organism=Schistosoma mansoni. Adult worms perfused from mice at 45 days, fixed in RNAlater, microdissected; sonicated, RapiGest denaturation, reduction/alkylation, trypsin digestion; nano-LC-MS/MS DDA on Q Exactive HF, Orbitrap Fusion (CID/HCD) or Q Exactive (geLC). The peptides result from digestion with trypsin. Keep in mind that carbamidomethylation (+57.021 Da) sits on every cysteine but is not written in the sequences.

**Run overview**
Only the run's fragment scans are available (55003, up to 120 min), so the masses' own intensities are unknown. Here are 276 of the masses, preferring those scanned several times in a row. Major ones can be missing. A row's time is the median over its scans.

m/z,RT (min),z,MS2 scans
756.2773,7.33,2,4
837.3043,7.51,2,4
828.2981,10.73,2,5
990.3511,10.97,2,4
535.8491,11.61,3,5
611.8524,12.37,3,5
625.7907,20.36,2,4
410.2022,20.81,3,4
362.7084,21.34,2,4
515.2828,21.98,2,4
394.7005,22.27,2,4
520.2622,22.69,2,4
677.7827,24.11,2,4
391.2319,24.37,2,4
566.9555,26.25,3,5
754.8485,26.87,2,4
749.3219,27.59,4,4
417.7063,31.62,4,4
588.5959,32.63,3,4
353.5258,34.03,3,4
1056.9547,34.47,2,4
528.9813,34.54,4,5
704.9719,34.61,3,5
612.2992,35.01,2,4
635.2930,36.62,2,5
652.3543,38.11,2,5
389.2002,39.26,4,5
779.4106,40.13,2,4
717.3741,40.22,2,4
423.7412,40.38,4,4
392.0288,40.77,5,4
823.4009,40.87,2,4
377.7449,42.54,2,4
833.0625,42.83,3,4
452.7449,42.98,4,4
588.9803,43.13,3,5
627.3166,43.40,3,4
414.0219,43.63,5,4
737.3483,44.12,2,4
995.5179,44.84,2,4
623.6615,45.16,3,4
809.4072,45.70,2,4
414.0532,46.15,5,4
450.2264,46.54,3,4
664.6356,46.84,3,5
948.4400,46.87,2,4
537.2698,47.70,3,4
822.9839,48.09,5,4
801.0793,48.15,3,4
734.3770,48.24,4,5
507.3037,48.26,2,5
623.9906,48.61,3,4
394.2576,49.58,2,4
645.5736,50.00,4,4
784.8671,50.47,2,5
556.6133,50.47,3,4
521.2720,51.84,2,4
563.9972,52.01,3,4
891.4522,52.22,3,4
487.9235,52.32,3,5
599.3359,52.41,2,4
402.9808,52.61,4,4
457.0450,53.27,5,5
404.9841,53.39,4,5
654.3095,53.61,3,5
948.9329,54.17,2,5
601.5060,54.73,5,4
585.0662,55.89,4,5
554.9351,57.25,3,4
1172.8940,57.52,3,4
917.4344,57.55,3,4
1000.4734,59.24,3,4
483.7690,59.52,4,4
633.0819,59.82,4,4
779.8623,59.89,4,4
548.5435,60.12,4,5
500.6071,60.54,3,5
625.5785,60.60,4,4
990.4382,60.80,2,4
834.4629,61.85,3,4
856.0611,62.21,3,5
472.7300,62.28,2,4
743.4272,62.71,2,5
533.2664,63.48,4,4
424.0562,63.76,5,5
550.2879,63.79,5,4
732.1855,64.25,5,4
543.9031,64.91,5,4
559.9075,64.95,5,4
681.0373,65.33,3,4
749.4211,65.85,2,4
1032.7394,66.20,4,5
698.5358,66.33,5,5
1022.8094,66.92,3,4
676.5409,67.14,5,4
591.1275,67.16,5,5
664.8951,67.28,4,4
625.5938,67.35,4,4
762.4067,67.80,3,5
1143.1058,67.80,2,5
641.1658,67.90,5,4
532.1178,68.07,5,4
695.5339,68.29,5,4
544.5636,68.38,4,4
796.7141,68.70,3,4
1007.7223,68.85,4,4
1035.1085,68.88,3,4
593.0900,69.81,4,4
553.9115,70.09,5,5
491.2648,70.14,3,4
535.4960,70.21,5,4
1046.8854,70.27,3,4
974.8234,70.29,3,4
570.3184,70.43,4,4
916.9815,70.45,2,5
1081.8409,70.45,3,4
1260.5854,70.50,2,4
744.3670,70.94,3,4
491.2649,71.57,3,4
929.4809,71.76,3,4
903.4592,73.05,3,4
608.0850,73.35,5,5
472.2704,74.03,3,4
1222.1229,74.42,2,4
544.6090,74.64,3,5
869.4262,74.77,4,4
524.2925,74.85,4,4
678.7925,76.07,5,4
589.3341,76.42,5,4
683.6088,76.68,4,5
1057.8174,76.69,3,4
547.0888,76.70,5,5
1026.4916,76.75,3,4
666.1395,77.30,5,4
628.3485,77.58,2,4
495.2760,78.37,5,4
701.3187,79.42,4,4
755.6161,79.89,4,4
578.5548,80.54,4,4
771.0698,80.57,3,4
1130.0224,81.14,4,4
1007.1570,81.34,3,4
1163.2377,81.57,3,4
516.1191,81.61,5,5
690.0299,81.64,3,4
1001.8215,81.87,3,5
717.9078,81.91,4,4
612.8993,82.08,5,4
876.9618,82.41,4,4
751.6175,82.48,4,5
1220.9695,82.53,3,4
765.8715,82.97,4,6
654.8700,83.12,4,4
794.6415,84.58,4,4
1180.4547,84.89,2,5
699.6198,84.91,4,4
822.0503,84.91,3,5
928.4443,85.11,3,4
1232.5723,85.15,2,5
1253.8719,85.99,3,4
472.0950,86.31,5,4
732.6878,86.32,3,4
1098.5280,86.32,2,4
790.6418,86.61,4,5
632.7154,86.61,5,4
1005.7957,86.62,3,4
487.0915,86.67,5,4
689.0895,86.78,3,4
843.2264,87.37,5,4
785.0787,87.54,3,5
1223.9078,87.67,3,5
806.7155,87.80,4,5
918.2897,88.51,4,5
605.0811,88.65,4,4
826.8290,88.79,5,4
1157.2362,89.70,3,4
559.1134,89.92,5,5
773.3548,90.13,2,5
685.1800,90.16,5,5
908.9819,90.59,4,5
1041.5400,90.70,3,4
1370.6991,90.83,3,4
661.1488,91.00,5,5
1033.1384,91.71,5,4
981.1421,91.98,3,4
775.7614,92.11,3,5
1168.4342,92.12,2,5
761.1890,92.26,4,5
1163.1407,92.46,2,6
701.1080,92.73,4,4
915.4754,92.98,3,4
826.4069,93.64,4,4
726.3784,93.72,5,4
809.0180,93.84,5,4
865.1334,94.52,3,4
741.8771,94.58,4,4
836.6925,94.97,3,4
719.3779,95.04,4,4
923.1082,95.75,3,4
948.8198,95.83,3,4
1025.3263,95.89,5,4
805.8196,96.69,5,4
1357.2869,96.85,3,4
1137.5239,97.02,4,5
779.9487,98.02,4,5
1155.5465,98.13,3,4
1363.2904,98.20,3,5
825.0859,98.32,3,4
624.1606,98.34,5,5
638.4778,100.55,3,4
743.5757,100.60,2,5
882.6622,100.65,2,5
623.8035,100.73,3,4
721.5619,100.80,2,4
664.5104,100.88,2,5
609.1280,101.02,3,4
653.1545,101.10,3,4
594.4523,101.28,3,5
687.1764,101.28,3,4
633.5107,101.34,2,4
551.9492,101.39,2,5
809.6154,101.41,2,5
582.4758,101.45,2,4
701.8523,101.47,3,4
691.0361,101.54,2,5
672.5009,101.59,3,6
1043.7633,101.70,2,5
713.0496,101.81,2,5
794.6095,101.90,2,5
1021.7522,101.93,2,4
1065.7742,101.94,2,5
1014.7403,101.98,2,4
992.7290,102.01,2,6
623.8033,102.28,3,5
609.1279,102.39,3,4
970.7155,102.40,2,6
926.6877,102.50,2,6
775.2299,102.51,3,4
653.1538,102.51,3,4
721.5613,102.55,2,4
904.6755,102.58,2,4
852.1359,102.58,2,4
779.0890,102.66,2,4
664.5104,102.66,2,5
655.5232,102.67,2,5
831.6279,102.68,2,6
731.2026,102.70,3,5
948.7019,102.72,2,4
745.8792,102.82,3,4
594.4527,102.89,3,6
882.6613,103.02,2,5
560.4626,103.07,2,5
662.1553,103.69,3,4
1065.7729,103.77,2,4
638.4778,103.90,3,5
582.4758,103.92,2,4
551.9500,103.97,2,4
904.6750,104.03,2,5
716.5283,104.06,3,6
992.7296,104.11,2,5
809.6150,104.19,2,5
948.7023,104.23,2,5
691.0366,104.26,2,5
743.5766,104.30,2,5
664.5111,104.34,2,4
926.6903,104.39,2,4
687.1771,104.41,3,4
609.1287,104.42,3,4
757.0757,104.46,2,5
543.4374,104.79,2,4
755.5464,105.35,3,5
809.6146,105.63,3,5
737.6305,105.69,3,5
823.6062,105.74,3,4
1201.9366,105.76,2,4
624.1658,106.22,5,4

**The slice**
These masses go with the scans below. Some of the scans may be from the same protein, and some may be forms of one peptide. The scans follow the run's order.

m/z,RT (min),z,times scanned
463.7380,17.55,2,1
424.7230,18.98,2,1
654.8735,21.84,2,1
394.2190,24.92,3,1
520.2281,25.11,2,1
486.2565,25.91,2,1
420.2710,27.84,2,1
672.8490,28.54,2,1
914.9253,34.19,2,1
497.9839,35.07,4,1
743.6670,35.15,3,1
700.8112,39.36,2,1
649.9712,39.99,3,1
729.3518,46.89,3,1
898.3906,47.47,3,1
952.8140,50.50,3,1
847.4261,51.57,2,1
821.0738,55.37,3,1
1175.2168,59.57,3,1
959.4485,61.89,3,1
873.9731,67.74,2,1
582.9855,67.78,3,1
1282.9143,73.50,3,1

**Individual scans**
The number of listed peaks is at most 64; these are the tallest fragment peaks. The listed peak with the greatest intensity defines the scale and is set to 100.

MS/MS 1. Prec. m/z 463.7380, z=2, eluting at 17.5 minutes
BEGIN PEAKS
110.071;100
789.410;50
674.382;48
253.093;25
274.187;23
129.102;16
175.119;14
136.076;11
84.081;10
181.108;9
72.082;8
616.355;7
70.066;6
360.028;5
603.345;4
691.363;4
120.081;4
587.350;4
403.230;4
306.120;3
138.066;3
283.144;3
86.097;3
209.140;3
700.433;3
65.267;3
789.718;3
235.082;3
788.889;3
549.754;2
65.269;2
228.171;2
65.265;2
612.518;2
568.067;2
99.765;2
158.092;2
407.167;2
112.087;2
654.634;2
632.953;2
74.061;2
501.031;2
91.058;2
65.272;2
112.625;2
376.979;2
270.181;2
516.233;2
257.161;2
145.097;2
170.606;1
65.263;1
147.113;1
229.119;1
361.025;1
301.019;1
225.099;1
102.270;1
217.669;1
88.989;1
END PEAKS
Best candidate: HDATVEVR
Confidence: 0.99
Ions assigned:
- 72.08: immonium V
- 74.06: immonium T
- 110.07: immonium H
- 112.09: immonium R-NH3
- 158.09: y1-NH3
- 175.12: y1
- 225.10: a2
- 229.12: internal VE
- 235.08: b2-H2O
- 253.09: b2
- 257.16: y2-NH3
- 274.19: y2
- 306.12: b3-H2O
- 403.23: y3
- 407.17: b4-H2O
- 603.35: y5
- 674.38: y6
- 789.41: y7

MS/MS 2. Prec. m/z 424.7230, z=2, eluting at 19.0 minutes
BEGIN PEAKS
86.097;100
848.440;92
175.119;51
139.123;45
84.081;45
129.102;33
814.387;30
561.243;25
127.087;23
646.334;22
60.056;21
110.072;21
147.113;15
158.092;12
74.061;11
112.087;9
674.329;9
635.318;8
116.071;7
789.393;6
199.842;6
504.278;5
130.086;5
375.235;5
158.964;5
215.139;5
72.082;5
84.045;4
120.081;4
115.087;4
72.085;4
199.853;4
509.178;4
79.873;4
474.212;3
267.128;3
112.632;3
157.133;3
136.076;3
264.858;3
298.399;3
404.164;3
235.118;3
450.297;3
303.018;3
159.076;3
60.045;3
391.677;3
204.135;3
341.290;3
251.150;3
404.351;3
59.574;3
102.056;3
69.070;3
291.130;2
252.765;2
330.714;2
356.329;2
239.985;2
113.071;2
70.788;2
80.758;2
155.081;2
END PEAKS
Best candidate: EMRGSLR
Confidence: 0.70
Close rivals: another sequence or form - 0.30
Ions assigned:
- 60.05: immonium S
- 84.05: immonium E-H2O
- 86.10: immonium L/I
- 102.06: a1
- 112.09: immonium R-NH3
- 158.09: y1-NH3
- 175.12: y1
- 375.24: y3
- 474.21: b4
- 561.24: b5
- 646.33: a6
- 674.33: b6
- 848.44: precursor

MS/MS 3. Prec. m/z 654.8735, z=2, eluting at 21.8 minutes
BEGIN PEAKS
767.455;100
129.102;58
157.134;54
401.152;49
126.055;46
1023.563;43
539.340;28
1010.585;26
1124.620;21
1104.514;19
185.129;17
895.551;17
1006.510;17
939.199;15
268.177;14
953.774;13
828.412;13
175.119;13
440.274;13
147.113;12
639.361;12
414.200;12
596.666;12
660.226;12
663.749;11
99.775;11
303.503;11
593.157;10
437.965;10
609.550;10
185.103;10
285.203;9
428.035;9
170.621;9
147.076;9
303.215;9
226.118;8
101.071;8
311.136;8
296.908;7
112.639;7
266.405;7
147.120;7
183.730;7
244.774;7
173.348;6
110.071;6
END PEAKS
Best candidate: ALNDKLDVHRK
Confidence: 0.99
Ions assigned:
- 110.07: immonium H
- 129.10: y1-H2O
- 147.11: y1
- 157.13: a2
- 185.13: b2
- 285.20: y2-H2O
- 303.22: y2
- 414.20: b4
- 440.27: y3
- 539.34: y4
- 767.46: y6
- 895.55: y7
- 1010.59: y8
- 1124.62: y9

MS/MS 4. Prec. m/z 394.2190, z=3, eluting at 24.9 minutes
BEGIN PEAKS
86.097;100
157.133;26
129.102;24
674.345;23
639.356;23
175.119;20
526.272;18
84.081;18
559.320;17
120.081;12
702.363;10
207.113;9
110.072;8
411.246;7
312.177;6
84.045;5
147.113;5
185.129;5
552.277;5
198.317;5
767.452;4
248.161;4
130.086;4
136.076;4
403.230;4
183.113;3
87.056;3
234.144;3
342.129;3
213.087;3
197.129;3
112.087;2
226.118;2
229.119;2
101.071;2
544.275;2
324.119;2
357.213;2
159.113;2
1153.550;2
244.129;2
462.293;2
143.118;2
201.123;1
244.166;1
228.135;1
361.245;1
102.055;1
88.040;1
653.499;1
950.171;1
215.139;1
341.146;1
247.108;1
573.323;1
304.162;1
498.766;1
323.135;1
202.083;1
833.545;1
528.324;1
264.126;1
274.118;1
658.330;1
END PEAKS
Relative to scan 3, the neutral mass is about 128.10 Da lighter. Recurring here: that scan's b2. Moved by the same mass: that scan's y2 to 175.12 (y1 here), y3 to 312.18 (y2 here), y4 to 411.25 (y3 here), y6 to 639.36 (y5 here), y7 to 767.45 (y6 here).
Best candidate: ALNDKLDVHR
Confidence: 0.99
Ions assigned:
- 84.08: immonium K-NH3
- 86.10: immonium L/I
- 87.06: immonium N
- 88.04: immonium D
- 110.07: immonium H
- 112.09: immonium R-NH3
- 157.13: a2
- 175.12: y1
- 185.13: b2
- 201.12: internal LD-CO
- 228.14: internal LN
- 229.12: internal LD
- 244.13: internal DK
- 312.18: y2
- 357.21: internal DKL
- 411.25: y3
- 498.77: y8(2+)
- 526.27: y4
- 639.36: y5
- 767.45: y6

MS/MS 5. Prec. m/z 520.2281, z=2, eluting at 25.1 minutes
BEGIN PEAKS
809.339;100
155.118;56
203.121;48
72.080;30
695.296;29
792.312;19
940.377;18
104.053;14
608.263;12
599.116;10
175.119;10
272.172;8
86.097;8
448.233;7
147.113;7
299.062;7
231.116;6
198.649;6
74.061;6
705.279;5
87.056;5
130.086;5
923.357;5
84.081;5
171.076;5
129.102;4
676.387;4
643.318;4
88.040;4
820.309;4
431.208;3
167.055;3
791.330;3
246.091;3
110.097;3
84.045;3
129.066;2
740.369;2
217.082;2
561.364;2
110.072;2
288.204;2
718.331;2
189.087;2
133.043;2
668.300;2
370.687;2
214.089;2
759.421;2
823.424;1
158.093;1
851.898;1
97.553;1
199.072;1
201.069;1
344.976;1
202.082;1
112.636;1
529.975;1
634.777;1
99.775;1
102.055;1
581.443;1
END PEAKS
Best candidate: VMNSCCLR
Confidence: 0.99
Ions assigned:
- 72.08: immonium V
- 86.10: immonium L/I
- 87.06: immonium N
- 104.05: immonium M
- 133.04: immonium C(cam)
- 158.09: y1-NH3
- 175.12: y1
- 202.08: internal NS
- 203.12: a2
- 231.12: b2
- 246.09: internal MN
- 288.20: y2
- 431.21: y3-NH3
- 448.23: y3
- 608.26: y4
- 695.30: y5
- 791.33: y6-H2O
- 792.31: y6-NH3
- 809.34: y6
- 923.36: y7-NH3
- 940.38: y7

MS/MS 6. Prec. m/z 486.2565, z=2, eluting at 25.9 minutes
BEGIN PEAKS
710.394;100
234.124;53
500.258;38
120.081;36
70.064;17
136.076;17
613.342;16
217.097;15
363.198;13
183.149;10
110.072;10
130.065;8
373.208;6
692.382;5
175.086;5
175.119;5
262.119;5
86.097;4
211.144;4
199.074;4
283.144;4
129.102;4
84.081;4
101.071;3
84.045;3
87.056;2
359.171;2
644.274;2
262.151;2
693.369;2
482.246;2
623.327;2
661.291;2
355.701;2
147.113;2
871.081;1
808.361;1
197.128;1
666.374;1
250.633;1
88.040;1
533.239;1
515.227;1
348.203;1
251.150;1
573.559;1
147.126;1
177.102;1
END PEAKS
Best candidate: NFPLHTSR
Confidence: 0.99
Ions assigned:
- 70.06: immonium P
- 86.10: immonium L/I
- 87.06: a1
- 110.07: immonium H
- 120.08: immonium F
- 175.12: y1
- 183.15: internal PL-CO
- 211.14: internal PL
- 234.12: a2
- 250.63: y4(2+)
- 251.15: internal LH
- 262.12: b2
- 262.15: y2
- 348.20: internal PLH
- 355.70: y6(2+)
- 359.17: b3
- 363.20: y3
- 482.25: y4-H2O
- 500.26: y4
- 613.34: y5
- 692.38: y6-H2O
- 693.37: y6-NH3
- 710.39: y6

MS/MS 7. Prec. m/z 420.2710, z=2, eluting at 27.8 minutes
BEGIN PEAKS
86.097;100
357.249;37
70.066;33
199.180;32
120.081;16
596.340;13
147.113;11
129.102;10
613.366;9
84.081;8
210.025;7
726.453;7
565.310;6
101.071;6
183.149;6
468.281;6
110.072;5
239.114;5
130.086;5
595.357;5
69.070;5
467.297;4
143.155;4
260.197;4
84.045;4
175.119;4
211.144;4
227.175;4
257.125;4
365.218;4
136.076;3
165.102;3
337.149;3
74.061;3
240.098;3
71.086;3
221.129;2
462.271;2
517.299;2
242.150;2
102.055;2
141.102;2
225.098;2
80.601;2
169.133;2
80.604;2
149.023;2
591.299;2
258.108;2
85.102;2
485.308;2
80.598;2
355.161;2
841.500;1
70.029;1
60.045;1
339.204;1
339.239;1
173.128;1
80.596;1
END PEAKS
Best candidate: IIQQPLK
Confidence: 0.99
Ions assigned:
- 70.07: immonium P
- 84.05: immonium Q-NH3
- 84.08: immonium K-NH3
- 86.10: immonium L/I
- 101.07: immonium Q
- 129.10: y1-H2O
- 130.09: y1-NH3
- 147.11: y1
- 183.15: internal PL-CO
- 199.18: a2
- 211.14: internal PL
- 227.18: b2
- 242.15: internal IQ
- 257.13: internal QQ
- 260.20: y2
- 339.20: internal QPL
- 339.24: y3-H2O
- 357.25: y3
- 467.30: y4-H2O
- 468.28: y4-NH3
- 485.31: y4
- 596.34: y5-NH3
- 613.37: y5
- 726.45: y6

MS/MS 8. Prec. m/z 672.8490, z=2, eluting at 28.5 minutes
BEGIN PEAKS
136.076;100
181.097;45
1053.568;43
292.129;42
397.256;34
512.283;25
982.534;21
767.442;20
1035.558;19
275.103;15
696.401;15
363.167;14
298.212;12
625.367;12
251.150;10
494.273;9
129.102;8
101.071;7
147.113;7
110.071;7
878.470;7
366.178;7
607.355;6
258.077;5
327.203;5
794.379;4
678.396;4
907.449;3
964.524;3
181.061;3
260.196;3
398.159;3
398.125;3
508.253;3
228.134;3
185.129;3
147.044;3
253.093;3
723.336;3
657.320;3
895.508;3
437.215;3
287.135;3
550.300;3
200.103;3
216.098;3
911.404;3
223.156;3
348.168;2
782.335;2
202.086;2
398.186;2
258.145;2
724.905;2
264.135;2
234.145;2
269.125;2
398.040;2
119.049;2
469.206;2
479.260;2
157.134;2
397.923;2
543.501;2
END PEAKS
Best candidate: none found

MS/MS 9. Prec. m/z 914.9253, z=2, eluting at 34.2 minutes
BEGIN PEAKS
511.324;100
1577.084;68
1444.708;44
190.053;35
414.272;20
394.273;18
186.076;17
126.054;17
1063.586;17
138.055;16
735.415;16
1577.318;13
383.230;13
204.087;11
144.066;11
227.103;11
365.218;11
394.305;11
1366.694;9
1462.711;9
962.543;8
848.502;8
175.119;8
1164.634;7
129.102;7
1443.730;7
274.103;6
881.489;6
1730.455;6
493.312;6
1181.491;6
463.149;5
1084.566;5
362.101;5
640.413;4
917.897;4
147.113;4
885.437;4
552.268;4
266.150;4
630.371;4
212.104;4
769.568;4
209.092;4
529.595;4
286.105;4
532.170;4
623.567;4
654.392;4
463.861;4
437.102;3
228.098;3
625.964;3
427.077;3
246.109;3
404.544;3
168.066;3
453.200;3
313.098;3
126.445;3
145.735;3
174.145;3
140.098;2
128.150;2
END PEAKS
Best candidate: [+42.0106]-M[+15.9949]DGTSDTTNISHPPAVK
Confidence: 0.99
Ions assigned:
- 129.10: y1-H2O
- 147.11: y1
- 190.05: b1
- 228.10: internal GTS-H2O
- 246.11: internal GTS
- 266.15: internal PPA
- 274.10: internal DGT
- 362.10: b3
- 365.22: internal PPAV
- 414.27: y4
- 463.15: b4
- 511.32: y5
- 532.17: b5-H2O
- 735.42: y7
- 848.50: y8
- 962.54: y9
- 1063.59: y10
- 1164.63: y11
- 1366.69: y13

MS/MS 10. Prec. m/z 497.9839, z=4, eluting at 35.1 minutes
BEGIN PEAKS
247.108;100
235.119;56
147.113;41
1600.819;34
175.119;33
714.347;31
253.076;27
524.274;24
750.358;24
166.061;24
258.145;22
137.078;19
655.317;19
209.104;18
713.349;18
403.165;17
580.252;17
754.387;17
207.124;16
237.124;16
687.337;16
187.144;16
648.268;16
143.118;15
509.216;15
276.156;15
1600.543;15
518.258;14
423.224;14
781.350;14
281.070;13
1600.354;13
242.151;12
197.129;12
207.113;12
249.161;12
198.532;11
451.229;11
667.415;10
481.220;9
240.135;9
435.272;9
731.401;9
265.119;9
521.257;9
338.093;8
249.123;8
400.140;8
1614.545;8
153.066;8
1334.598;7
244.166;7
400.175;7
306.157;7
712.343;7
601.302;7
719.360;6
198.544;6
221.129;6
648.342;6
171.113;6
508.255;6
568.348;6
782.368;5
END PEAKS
Best candidate: [-17.0265]-QYPHAVDKENHYTFEK
Confidence: 0.90
Ions assigned:
- 147.11: y1
- 247.11: a2
- 258.15: y2-H2O
- 276.16: y2
- 306.16: internal PHA
- 423.22: y3
- 481.22: a4
- 509.22: b4
- 524.27: y4
- 580.25: b5
- 687.34: y5

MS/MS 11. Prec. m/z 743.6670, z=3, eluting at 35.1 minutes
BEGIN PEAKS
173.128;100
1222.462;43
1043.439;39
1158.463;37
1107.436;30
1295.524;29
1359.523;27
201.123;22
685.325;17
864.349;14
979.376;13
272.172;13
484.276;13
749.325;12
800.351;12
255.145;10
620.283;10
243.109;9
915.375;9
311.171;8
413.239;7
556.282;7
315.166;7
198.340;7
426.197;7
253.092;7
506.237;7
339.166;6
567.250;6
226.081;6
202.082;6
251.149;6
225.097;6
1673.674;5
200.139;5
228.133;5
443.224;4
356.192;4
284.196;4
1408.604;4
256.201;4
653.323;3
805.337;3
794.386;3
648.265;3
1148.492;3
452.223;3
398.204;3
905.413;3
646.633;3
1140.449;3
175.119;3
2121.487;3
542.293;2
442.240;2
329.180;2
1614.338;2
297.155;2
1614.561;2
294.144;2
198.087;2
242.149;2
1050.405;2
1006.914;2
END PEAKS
Best candidate: SLQNLSNLHDGADDENSM[+15.9949]PR
Confidence: 0.99
Ions assigned:
- 173.13: a2
- 175.12: y1
- 200.14: internal NL-CO
- 201.12: b2
- 202.08: internal SN
- 225.10: internal HD-CO
- 228.13: internal NL
- 242.15: internal LQ
- 243.11: internal QN
- 251.15: internal LH
- 253.09: internal HD
- 255.15: y2-NH3
- 272.17: y2
- 297.16: internal NLS-H2O
- 311.17: b3-H2O
- 315.17: internal NLS
- 329.18: b3
- 356.19: internal LQN
- 426.20: b4-NH3
- 442.24: y4-CH4SO
- 443.22: b4
- 452.22: internal SNLH
- 506.24: y4
- 556.28: y5-CH4SO
- 620.28: y5
- 685.33: y6-CH4SO
- 749.33: y6
- 800.35: y7-CH4SO
- 864.35: y7
- 915.38: y8-CH4SO
- 979.38: y8
- 1043.44: y10-CH4SO
- 1050.41: y9
- 1107.44: y10
- 1158.46: y11-CH4SO
- 1222.46: y11
- 1295.52: y12-CH4SO
- 1359.52: y12
- 1408.60: y13-CH4SO
- 1673.67: y15

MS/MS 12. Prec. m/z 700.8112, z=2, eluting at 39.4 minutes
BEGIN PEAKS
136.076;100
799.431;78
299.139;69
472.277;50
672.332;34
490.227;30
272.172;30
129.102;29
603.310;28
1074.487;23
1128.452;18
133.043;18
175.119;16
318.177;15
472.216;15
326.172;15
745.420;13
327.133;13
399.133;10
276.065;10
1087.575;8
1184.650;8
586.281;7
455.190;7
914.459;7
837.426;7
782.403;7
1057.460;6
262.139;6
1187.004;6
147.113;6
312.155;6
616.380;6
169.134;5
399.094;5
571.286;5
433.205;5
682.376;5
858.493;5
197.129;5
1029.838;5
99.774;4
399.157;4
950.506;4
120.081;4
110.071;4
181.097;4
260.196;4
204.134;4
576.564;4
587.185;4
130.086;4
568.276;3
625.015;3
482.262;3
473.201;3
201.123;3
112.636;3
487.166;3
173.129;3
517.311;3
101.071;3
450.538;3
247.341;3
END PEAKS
Best candidate: YYCDPVLGDNGK
Confidence: 0.99
Ions assigned:
- 129.10: y1-H2O
- 130.09: y1-NH3
- 133.04: immonium C(cam)
- 136.08: immonium Y
- 147.11: y1
- 169.13: internal PV-CO
- 197.13: internal PV
- 204.13: y2
- 276.07: internal CD
- 299.14: a2
- 312.16: internal DPV
- 318.18: y3
- 327.13: b2
- 433.21: y4
- 472.22: y5-H2O
- 473.20: y5-NH3
- 482.26: internal PVLGD
- 487.17: b3
- 490.23: y5
- 586.28: y6-NH3
- 603.31: y6
- 782.40: y8-NH3
- 799.43: y8
- 914.46: y9
- 1057.46: y10-NH3
- 1074.49: y10

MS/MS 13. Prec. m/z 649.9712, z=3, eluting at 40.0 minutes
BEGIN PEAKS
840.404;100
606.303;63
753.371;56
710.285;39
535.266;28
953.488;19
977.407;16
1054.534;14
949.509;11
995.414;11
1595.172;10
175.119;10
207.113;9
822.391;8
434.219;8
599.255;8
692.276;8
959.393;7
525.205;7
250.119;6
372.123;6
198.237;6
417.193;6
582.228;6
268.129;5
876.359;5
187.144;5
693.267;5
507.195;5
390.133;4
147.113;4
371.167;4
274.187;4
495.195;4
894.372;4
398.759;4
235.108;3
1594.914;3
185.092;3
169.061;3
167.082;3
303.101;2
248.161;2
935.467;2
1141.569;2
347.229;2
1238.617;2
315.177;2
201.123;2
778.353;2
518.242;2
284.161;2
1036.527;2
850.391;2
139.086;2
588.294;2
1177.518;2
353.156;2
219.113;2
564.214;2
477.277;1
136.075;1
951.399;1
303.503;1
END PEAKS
Best candidate: GQGDHSQPSTLSFATCVR
Confidence: 0.99
Ions assigned:
- 167.08: internal PS-H2O
- 169.06: b2-NH3
- 175.12: y1
- 185.09: internal PS
- 201.12: internal LS
- 207.11: internal SF-CO
- 219.11: internal FA
- 235.11: internal SF
- 274.19: y2
- 353.16: internal HSQ
- 417.19: y3-NH3
- 434.22: y3
- 495.20: b5
- 518.24: y4-NH3
- 535.27: y4
- 564.21: b6-H2O
- 582.23: b6
- 588.29: y5-H2O
- 606.30: y5
- 692.28: b7-H2O
- 710.29: b7
- 753.37: y6
- 822.39: y7-H2O
- 840.40: y7
- 876.36: b9-H2O
- 894.37: b9
- 953.49: y8
- 977.41: b10-H2O
- 995.41: b10
- 1036.53: y9-H2O
- 1054.53: y9
- 1141.57: y10
- 1177.52: b12-H2O
- 1238.62: y11

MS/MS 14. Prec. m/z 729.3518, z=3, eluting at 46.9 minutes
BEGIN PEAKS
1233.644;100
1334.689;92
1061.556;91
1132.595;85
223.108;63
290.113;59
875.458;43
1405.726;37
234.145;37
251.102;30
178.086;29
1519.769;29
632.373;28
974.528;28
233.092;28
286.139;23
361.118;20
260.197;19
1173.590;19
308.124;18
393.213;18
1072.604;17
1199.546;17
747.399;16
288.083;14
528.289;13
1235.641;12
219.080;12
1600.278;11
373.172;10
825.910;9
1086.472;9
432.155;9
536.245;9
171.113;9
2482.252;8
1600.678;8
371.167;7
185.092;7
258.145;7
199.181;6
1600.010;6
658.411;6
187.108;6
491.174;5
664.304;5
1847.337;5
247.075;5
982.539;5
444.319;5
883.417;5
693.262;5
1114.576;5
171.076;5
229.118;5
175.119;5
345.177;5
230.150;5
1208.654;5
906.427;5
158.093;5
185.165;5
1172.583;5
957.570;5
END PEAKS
Best candidate: YSGIDMNATTASVQDRIESK
Confidence: 0.99
Ions assigned:
- 171.11: internal GI
- 187.11: internal SV
- 219.08: internal DM-CO
- 223.11: a2
- 229.12: internal ID
- 233.09: b2-H2O
- 234.15: y2
- 247.08: internal DM
- 251.10: b2
- 258.15: internal SGI
- 286.14: internal GID
- 290.11: b3-H2O
- 308.12: b3
- 345.18: y3-H2O
- 361.12: internal DMN
- 373.17: internal SGID
- 432.16: internal DMNA
- 632.37: y5
- 747.40: y6
- 825.91: y15(2+)
- 875.46: y7
- 883.42: y16(2+)
- 974.53: y8
- 1061.56: y9
- 1114.58: y10-H2O
- 1132.60: y10
- 1233.64: y11
- 1334.69: y12
- 1405.73: y13
- 1519.77: y14

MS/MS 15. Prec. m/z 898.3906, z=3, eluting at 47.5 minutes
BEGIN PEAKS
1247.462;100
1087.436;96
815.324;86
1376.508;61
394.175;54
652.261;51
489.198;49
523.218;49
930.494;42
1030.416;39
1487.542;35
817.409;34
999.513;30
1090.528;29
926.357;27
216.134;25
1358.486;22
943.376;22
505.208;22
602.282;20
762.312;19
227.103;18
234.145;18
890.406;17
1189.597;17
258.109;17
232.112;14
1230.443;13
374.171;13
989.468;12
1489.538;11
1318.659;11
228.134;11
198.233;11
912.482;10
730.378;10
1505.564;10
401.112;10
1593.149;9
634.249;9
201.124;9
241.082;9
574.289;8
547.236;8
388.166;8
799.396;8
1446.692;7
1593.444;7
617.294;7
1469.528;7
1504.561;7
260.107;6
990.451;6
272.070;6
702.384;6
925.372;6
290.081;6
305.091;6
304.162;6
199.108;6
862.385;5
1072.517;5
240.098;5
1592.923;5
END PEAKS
Best candidate: LSKPEFDLCVQECGSQYEECSK
Confidence: 0.99
Ions assigned:
- 199.11: internal PE-CO
- 201.12: b2
- 216.13: y2-H2O
- 227.10: internal PE
- 228.13: internal VQ
- 232.11: internal CV-CO
- 234.15: y2
- 240.10: internal QE-H2O
- 258.11: internal QE
- 260.11: internal CV
- 272.07: internal EC-H2O
- 290.08: internal EC
- 305.09: internal CGS
- 374.17: internal PEF
- 388.17: internal CVQ
- 394.18: y3
- 489.20: internal PEFD
- 505.21: y4-H2O
- 523.22: y4
- 602.28: internal PEFDL
- 634.25: y5-H2O
- 652.26: y5
- 702.38: b6
- 762.31: internal PEFDLC
- 799.40: b7-H2O
- 815.32: y6
- 817.41: b7
- 912.48: b8-H2O
- 925.37: y7-H2O
- 926.36: y7-NH3
- 930.49: b8
- 943.38: y7
- 1030.42: y8
- 1072.52: b9-H2O
- 1087.44: y9
- 1090.53: b9
- 1189.60: b10
- 1230.44: y10-NH3
- 1247.46: y10
- 1376.51: y11
- 1446.69: b12
- 1487.54: y12-NH3
- 1504.56: y12
- 1505.56: y12 13C

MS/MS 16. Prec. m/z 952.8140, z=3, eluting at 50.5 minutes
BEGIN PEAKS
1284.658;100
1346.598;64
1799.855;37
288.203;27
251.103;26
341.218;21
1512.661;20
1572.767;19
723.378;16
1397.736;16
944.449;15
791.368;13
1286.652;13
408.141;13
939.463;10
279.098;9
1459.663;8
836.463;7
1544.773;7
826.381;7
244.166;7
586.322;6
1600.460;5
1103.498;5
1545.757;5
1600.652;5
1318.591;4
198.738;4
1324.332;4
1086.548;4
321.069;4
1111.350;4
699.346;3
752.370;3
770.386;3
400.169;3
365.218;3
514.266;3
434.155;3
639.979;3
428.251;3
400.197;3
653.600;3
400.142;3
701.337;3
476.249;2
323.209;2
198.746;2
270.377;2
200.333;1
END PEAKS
Best candidate: DYEINRPTNNEILPTSYLHASSPPK
Confidence: 0.99
Ions assigned:
- 244.17: y2
- 251.10: a2
- 279.10: b2
- 323.21: y3-H2O
- 341.22: y3
- 408.14: b3
- 428.25: y4
- 586.32: y6
- 699.35: internal PTSYLH
- 723.38: y7
- 791.37: b6
- 836.46: y8
- 1284.66: y12
- 1346.60: b11
- 1397.74: y13
- 1544.77: a13
- 1572.77: b13

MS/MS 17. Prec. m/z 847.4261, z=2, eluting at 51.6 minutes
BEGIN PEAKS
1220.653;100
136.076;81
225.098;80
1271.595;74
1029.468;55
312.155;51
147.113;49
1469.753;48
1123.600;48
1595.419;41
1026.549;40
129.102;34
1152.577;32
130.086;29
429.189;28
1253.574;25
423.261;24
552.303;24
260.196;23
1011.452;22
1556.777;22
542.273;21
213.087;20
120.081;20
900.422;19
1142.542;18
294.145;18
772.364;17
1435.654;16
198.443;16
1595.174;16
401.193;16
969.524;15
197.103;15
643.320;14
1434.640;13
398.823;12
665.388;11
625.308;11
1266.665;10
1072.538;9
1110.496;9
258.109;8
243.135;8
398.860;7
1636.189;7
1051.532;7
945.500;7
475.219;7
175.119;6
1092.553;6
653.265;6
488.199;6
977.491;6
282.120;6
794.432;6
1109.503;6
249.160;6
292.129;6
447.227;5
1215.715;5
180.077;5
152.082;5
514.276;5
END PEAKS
Best candidate: HSGFLTEQEIEYIK
Confidence: 0.99
Ions assigned:
- 120.08: immonium F
- 129.10: y1-H2O
- 130.09: y1-NH3
- 136.08: immonium Y
- 147.11: y1
- 197.10: a2
- 225.10: b2
- 243.14: internal EI
- 258.11: internal EQ
- 260.20: y2
- 282.12: b3
- 292.13: internal SGF
- 401.19: a4
- 423.26: y3
- 429.19: b4
- 488.20: internal TEQE
- 514.28: a5
- 542.27: b5
- 552.30: y4
- 625.31: b6-H2O
- 643.32: b6
- 665.39: y5
- 772.36: b7
- 794.43: y6
- 900.42: b8
- 1011.45: b9-H2O
- 1029.47: b9
- 1051.53: y8
- 1142.54: b10
- 1152.58: y9
- 1253.57: b11-H2O
- 1271.60: b11
- 1469.75: y12
- 1556.78: y13
Looks chimeric with: DPVYPPGPPEGLTVEK, charge 2, m/z 847.94; its peaks: b2 213.09, b3 312.16, b4 475.22, y9 969.52, y10 1026.55, y11 1123.60, y12 1220.65

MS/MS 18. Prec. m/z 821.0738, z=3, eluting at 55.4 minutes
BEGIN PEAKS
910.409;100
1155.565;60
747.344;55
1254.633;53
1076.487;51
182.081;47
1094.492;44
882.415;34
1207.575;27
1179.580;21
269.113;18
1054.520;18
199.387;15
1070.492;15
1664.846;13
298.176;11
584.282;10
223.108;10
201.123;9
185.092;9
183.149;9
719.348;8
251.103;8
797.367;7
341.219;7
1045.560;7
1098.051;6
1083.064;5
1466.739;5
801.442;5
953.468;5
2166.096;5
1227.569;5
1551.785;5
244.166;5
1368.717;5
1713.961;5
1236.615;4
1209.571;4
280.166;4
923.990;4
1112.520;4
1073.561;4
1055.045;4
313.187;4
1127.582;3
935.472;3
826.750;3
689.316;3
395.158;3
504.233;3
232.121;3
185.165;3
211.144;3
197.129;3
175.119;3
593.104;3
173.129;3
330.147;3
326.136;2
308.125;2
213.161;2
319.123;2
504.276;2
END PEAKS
Best candidate: RYTYYYPSIVTTRPLSSSGSY
Confidence: 0.99
Ions assigned:
- 173.13: internal SI-CO
- 182.08: y1
- 183.15: internal PL-CO
- 185.09: internal PS
- 185.17: internal IV-CO
- 201.12: internal SI
- 211.14: internal PL
- 213.16: internal IV
- 251.10: y2-H2O
- 269.11: y2
- 280.17: internal PSI-H2O
- 298.18: internal PSI
- 308.13: y3-H2O
- 319.12: internal SSSG
- 326.14: y3
- 395.16: y4-H2O
- 504.23: b7(2+)
- 584.28: b4
- 719.35: a5
- 747.34: b5
- 797.37: y8
- 882.42: a6
- 910.41: b6
- 953.47: y9
- 1054.52: y10
- 1076.49: b8-H2O
- 1094.49: b8
- 1155.57: y11
- 1179.58: a9
- 1207.58: b9
- 1236.62: y12-H2O
- 1254.63: y12
- 1664.85: b13

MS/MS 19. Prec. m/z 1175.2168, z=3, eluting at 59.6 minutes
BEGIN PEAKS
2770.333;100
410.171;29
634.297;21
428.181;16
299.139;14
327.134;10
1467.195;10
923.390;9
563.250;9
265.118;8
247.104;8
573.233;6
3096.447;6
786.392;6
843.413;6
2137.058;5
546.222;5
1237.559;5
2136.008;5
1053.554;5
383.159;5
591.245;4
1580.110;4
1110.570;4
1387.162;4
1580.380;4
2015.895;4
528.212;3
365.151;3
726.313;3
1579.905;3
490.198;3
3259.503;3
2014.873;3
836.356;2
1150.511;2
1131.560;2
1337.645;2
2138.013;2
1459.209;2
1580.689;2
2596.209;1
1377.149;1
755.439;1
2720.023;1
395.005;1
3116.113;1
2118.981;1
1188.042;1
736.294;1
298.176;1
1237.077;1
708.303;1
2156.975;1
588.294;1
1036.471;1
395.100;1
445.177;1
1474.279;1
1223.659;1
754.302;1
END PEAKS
Best candidate: YTYYYPSIVTTRPLSSSGSYSNLSSDMQAER
Confidence: 0.90
Ions assigned:
- 247.10: b2-H2O
- 265.12: b2
- 298.18: internal PSI
- 299.14: internal YY-CO
- 327.13: internal YY
- 410.17: b3-H2O
- 428.18: b3
- 490.20: internal YYY
- 563.25: a4
- 573.23: b4-H2O
- 591.25: b4
- 634.30: y5
- 726.31: a5
- 736.29: b5-H2O
- 754.30: b5
- 836.36: y7
- 923.39: y8
- 1036.47: y9
- 1150.51: y10
- 1237.08: y23(2+)
- 1237.56: y11
- 1377.15: y26-NH3(2+)
- 1467.20: y27(2+)
- 2015.90: y19
- 2770.33: y26
- 3096.45: y28
- 3259.50: y29

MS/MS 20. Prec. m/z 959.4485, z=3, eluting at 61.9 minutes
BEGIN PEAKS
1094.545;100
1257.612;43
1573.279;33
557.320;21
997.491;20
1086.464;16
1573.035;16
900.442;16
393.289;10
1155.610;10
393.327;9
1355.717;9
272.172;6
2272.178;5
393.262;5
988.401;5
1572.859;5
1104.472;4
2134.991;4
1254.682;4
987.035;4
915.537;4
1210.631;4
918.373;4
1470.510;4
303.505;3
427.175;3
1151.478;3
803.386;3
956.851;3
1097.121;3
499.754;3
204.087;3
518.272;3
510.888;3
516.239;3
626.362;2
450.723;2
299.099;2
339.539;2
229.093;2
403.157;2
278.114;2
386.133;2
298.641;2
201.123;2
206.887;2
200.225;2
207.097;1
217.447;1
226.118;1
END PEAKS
Best candidate: AMSHFETNSVSSNNIYPPPMDWVPR
Confidence: 0.90
Ions assigned:
- 229.09: internal NN
- 272.17: y2
- 403.16: internal SSNN
- 427.18: b4
- 450.72: y7(2+)
- 557.32: y4
- 803.39: y6
- 900.44: y7
- 918.37: b8
- 997.49: y8
- 1086.46: b10-H2O
- 1094.55: y9
- 1104.47: b10
- 1257.61: y10

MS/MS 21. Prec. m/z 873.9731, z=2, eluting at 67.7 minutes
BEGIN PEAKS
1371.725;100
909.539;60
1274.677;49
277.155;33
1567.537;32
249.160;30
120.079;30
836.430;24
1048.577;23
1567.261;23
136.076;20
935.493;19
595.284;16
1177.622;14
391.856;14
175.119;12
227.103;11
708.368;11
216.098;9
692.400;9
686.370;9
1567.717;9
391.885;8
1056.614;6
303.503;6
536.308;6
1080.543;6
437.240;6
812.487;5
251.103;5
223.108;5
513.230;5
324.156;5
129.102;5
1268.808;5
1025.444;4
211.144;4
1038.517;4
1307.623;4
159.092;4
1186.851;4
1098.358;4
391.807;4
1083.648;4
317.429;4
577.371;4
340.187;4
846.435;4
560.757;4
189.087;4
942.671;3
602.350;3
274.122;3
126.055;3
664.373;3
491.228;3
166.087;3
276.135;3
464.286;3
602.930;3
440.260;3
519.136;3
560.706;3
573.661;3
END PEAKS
Best candidate: LYVPPELVQIYQER
Confidence: 0.99
Ions assigned:
- 136.08: immonium Y
- 175.12: y1
- 227.10: internal PE
- 249.16: a2
- 277.16: b2
- 324.16: internal PPE
- 340.19: internal PEL
- 437.24: internal PPEL
- 536.31: internal PPELV
- 595.28: y4
- 686.37: y11(2+)
- 708.37: y5
- 836.43: y6
- 935.49: y7
- 1048.58: y8
- 1177.62: y9
- 1274.68: y10
- 1371.73: y11

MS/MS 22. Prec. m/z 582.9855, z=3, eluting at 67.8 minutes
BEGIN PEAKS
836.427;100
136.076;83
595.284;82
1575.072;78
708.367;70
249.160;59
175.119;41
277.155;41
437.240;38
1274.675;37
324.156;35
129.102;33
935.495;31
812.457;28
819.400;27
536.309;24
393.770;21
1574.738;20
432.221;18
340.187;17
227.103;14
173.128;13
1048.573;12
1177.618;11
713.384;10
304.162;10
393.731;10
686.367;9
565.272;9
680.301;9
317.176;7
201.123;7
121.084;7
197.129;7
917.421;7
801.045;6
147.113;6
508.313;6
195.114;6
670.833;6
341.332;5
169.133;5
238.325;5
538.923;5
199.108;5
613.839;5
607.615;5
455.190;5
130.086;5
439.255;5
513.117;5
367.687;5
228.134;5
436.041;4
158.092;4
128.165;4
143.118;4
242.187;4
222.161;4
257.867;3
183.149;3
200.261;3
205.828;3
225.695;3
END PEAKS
The same neutral mass as scan 21, at another charge and at about the same time. Recurring here: that scan's y4, y5, y6, y7, y8, y9, y10 and y11(2+).
Best candidate: LYVPPELVQIYQER
Confidence: 0.99
Ions assigned:
- 136.08: immonium Y
- 158.09: y1-NH3
- 169.13: internal VP-CO
- 175.12: y1
- 195.11: internal PP
- 197.13: internal VP
- 199.11: internal PE-CO
- 227.10: internal PE
- 228.13: internal VQ
- 249.16: a2
- 277.16: b2
- 304.16: y2
- 324.16: internal PPE
- 340.19: internal PEL
- 432.22: y3
- 437.24: internal PPEL
- 439.26: internal PELV
- 536.31: internal PPELV
- 595.28: y4
- 686.37: y11(2+)
- 708.37: y5
- 812.46: b7
- 819.40: y6-NH3
- 836.43: y6
- 935.50: y7
- 1048.57: y8
- 1177.62: y9
- 1274.68: y10

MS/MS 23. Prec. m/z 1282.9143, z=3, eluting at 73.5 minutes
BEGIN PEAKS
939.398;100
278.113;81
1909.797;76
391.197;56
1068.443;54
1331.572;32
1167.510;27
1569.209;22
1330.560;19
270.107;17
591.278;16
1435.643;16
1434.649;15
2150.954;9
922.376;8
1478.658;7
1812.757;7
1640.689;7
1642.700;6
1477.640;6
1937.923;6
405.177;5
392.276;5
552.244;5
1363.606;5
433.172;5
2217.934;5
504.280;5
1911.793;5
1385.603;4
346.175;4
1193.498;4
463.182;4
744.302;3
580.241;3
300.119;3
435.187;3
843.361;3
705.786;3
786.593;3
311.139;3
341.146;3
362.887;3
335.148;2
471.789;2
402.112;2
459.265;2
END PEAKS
Best candidate: YNLLPSDYKPFENDGLAPGDYFYVEPYNTECR
Confidence: 0.90
Ions assigned:
- 270.11: internal PGD
- 278.11: b2
- 300.12: internal PSD
- 311.14: internal YF
- 335.15: y2
- 341.15: internal APGD
- 391.20: b3
- 433.17: internal PGDY
- 463.18: internal PSDY
- 504.28: b4
- 580.24: internal PGDYF
- 591.28: internal PSDYK
- 922.38: y7-NH3
- 939.40: y7
- 1068.44: y8
- 1167.51: y9
- 1330.56: y10
- 1477.64: y11
- 1640.69: y12
- 1812.76: y14
- 1909.80: y15
- 1937.92: b17
- 2150.95: y18

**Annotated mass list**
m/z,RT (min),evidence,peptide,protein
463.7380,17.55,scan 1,HDATVEVR,Zf-CHCC domain-containing protein (A0A3Q0KDC8)
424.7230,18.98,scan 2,EMRGSLR (uncertain),"Uncharacterized protein (A0A3Q0KRF9), if the peptide is right"
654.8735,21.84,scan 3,ALNDKLDVHRK,Uncharacterized protein (A0A3Q0KRF9)
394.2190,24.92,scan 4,ALNDKLDVHR,Uncharacterized protein (A0A3Q0KRF9)
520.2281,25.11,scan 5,VMNSCCLR,Venom protein (G4VNL7)
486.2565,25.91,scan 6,NFPLHTSR,Uncharacterized protein (A0A3Q0KRF9)
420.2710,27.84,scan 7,IIQQPLK,Zf-CHCC domain-containing protein (A0A3Q0KDC8)
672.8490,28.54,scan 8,unassigned,-
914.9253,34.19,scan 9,[+42.0106]-M[+15.9949]DGTSDTTNISHPPAVK,Zf-CHCC domain-containing protein (A0A3Q0KDC8)
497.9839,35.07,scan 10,[-17.0265]-QYPHAVDKENHYTFEK,Putative nadh-ubiquinone oxidoreductase ashi subunit (A0A3Q0KEI5)
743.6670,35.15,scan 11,SLQNLSNLHDGADDENSM[+15.9949]PR,Uncharacterized protein (A0A3Q0KRF9)
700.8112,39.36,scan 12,YYCDPVLGDNGK,Pyridoxal kinase (G4LYD4)
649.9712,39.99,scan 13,GQGDHSQPSTLSFATCVR,Venom protein (G4VNL7)
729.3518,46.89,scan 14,YSGIDMNATTASVQDRIESK,Uncharacterized protein (A0A3Q0KRF9)
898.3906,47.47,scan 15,LSKPEFDLCVQECGSQYEECSK,Venom protein (G4VNL7)
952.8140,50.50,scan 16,DYEINRPTNNEILPTSYLHASSPPK,Uncharacterized protein (A0A3Q0KRF9)
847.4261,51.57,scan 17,HSGFLTEQEIEYIK,Venom protein (G4VNL7)
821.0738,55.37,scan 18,RYTYYYPSIVTTRPLSSSGSY,Uncharacterized protein (A0A3Q0KRF9)
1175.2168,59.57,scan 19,YTYYYPSIVTTRPLSSSGSYSNLSSDMQAER,Uncharacterized protein (A0A3Q0KRF9)
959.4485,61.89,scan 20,AMSHFETNSVSSNNIYPPPMDWVPR,Uncharacterized protein (A0A3Q0KRF9)
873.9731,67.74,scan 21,LYVPPELVQIYQER,Pyridoxal kinase (G4LYD4)
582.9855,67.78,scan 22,LYVPPELVQIYQER,Pyridoxal kinase (G4LYD4)
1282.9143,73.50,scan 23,YNLLPSDYKPFENDGLAPGDYFYVEPYNTECR,Putative nadh-ubiquinone oxidoreductase ashi subunit (A0A3Q0KEI5)

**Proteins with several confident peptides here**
- Scans 1, 7 and 9: 3 peptides of Zf-CHCC domain-containing protein (A0A3Q0KDC8). These scans cover residues 2-18, 30-37 and 81-87 of its 87 residues.
- Scans 3, 4, 6, 11, 14, 16, 18, 19 and 20: 9 peptides of Uncharacterized protein (A0A3Q0KRF9). These scans cover residues 33-57, 161-185, 201-220, 229-236, 300-331, 361-371 and 376-395 of its 408 residues. Scan 2 may belong here too.
- Scans 5, 13, 15 and 17: 4 peptides of Venom protein (G4VNL7). These scans cover residues 28-49, 68-93 and 109-122 of its 134 residues.
- Scans 10 and 23: 2 peptides of Putative nadh-ubiquinone oxidoreductase ashi subunit (A0A3Q0KEI5). These scans cover residues 27-58 and 137-152 of its 154 residues.
- Scans 12, 21 and 22: 2 peptides of Pyridoxal kinase (PK, G4LYD4). These scans cover residues 115-140 of its 340 residues.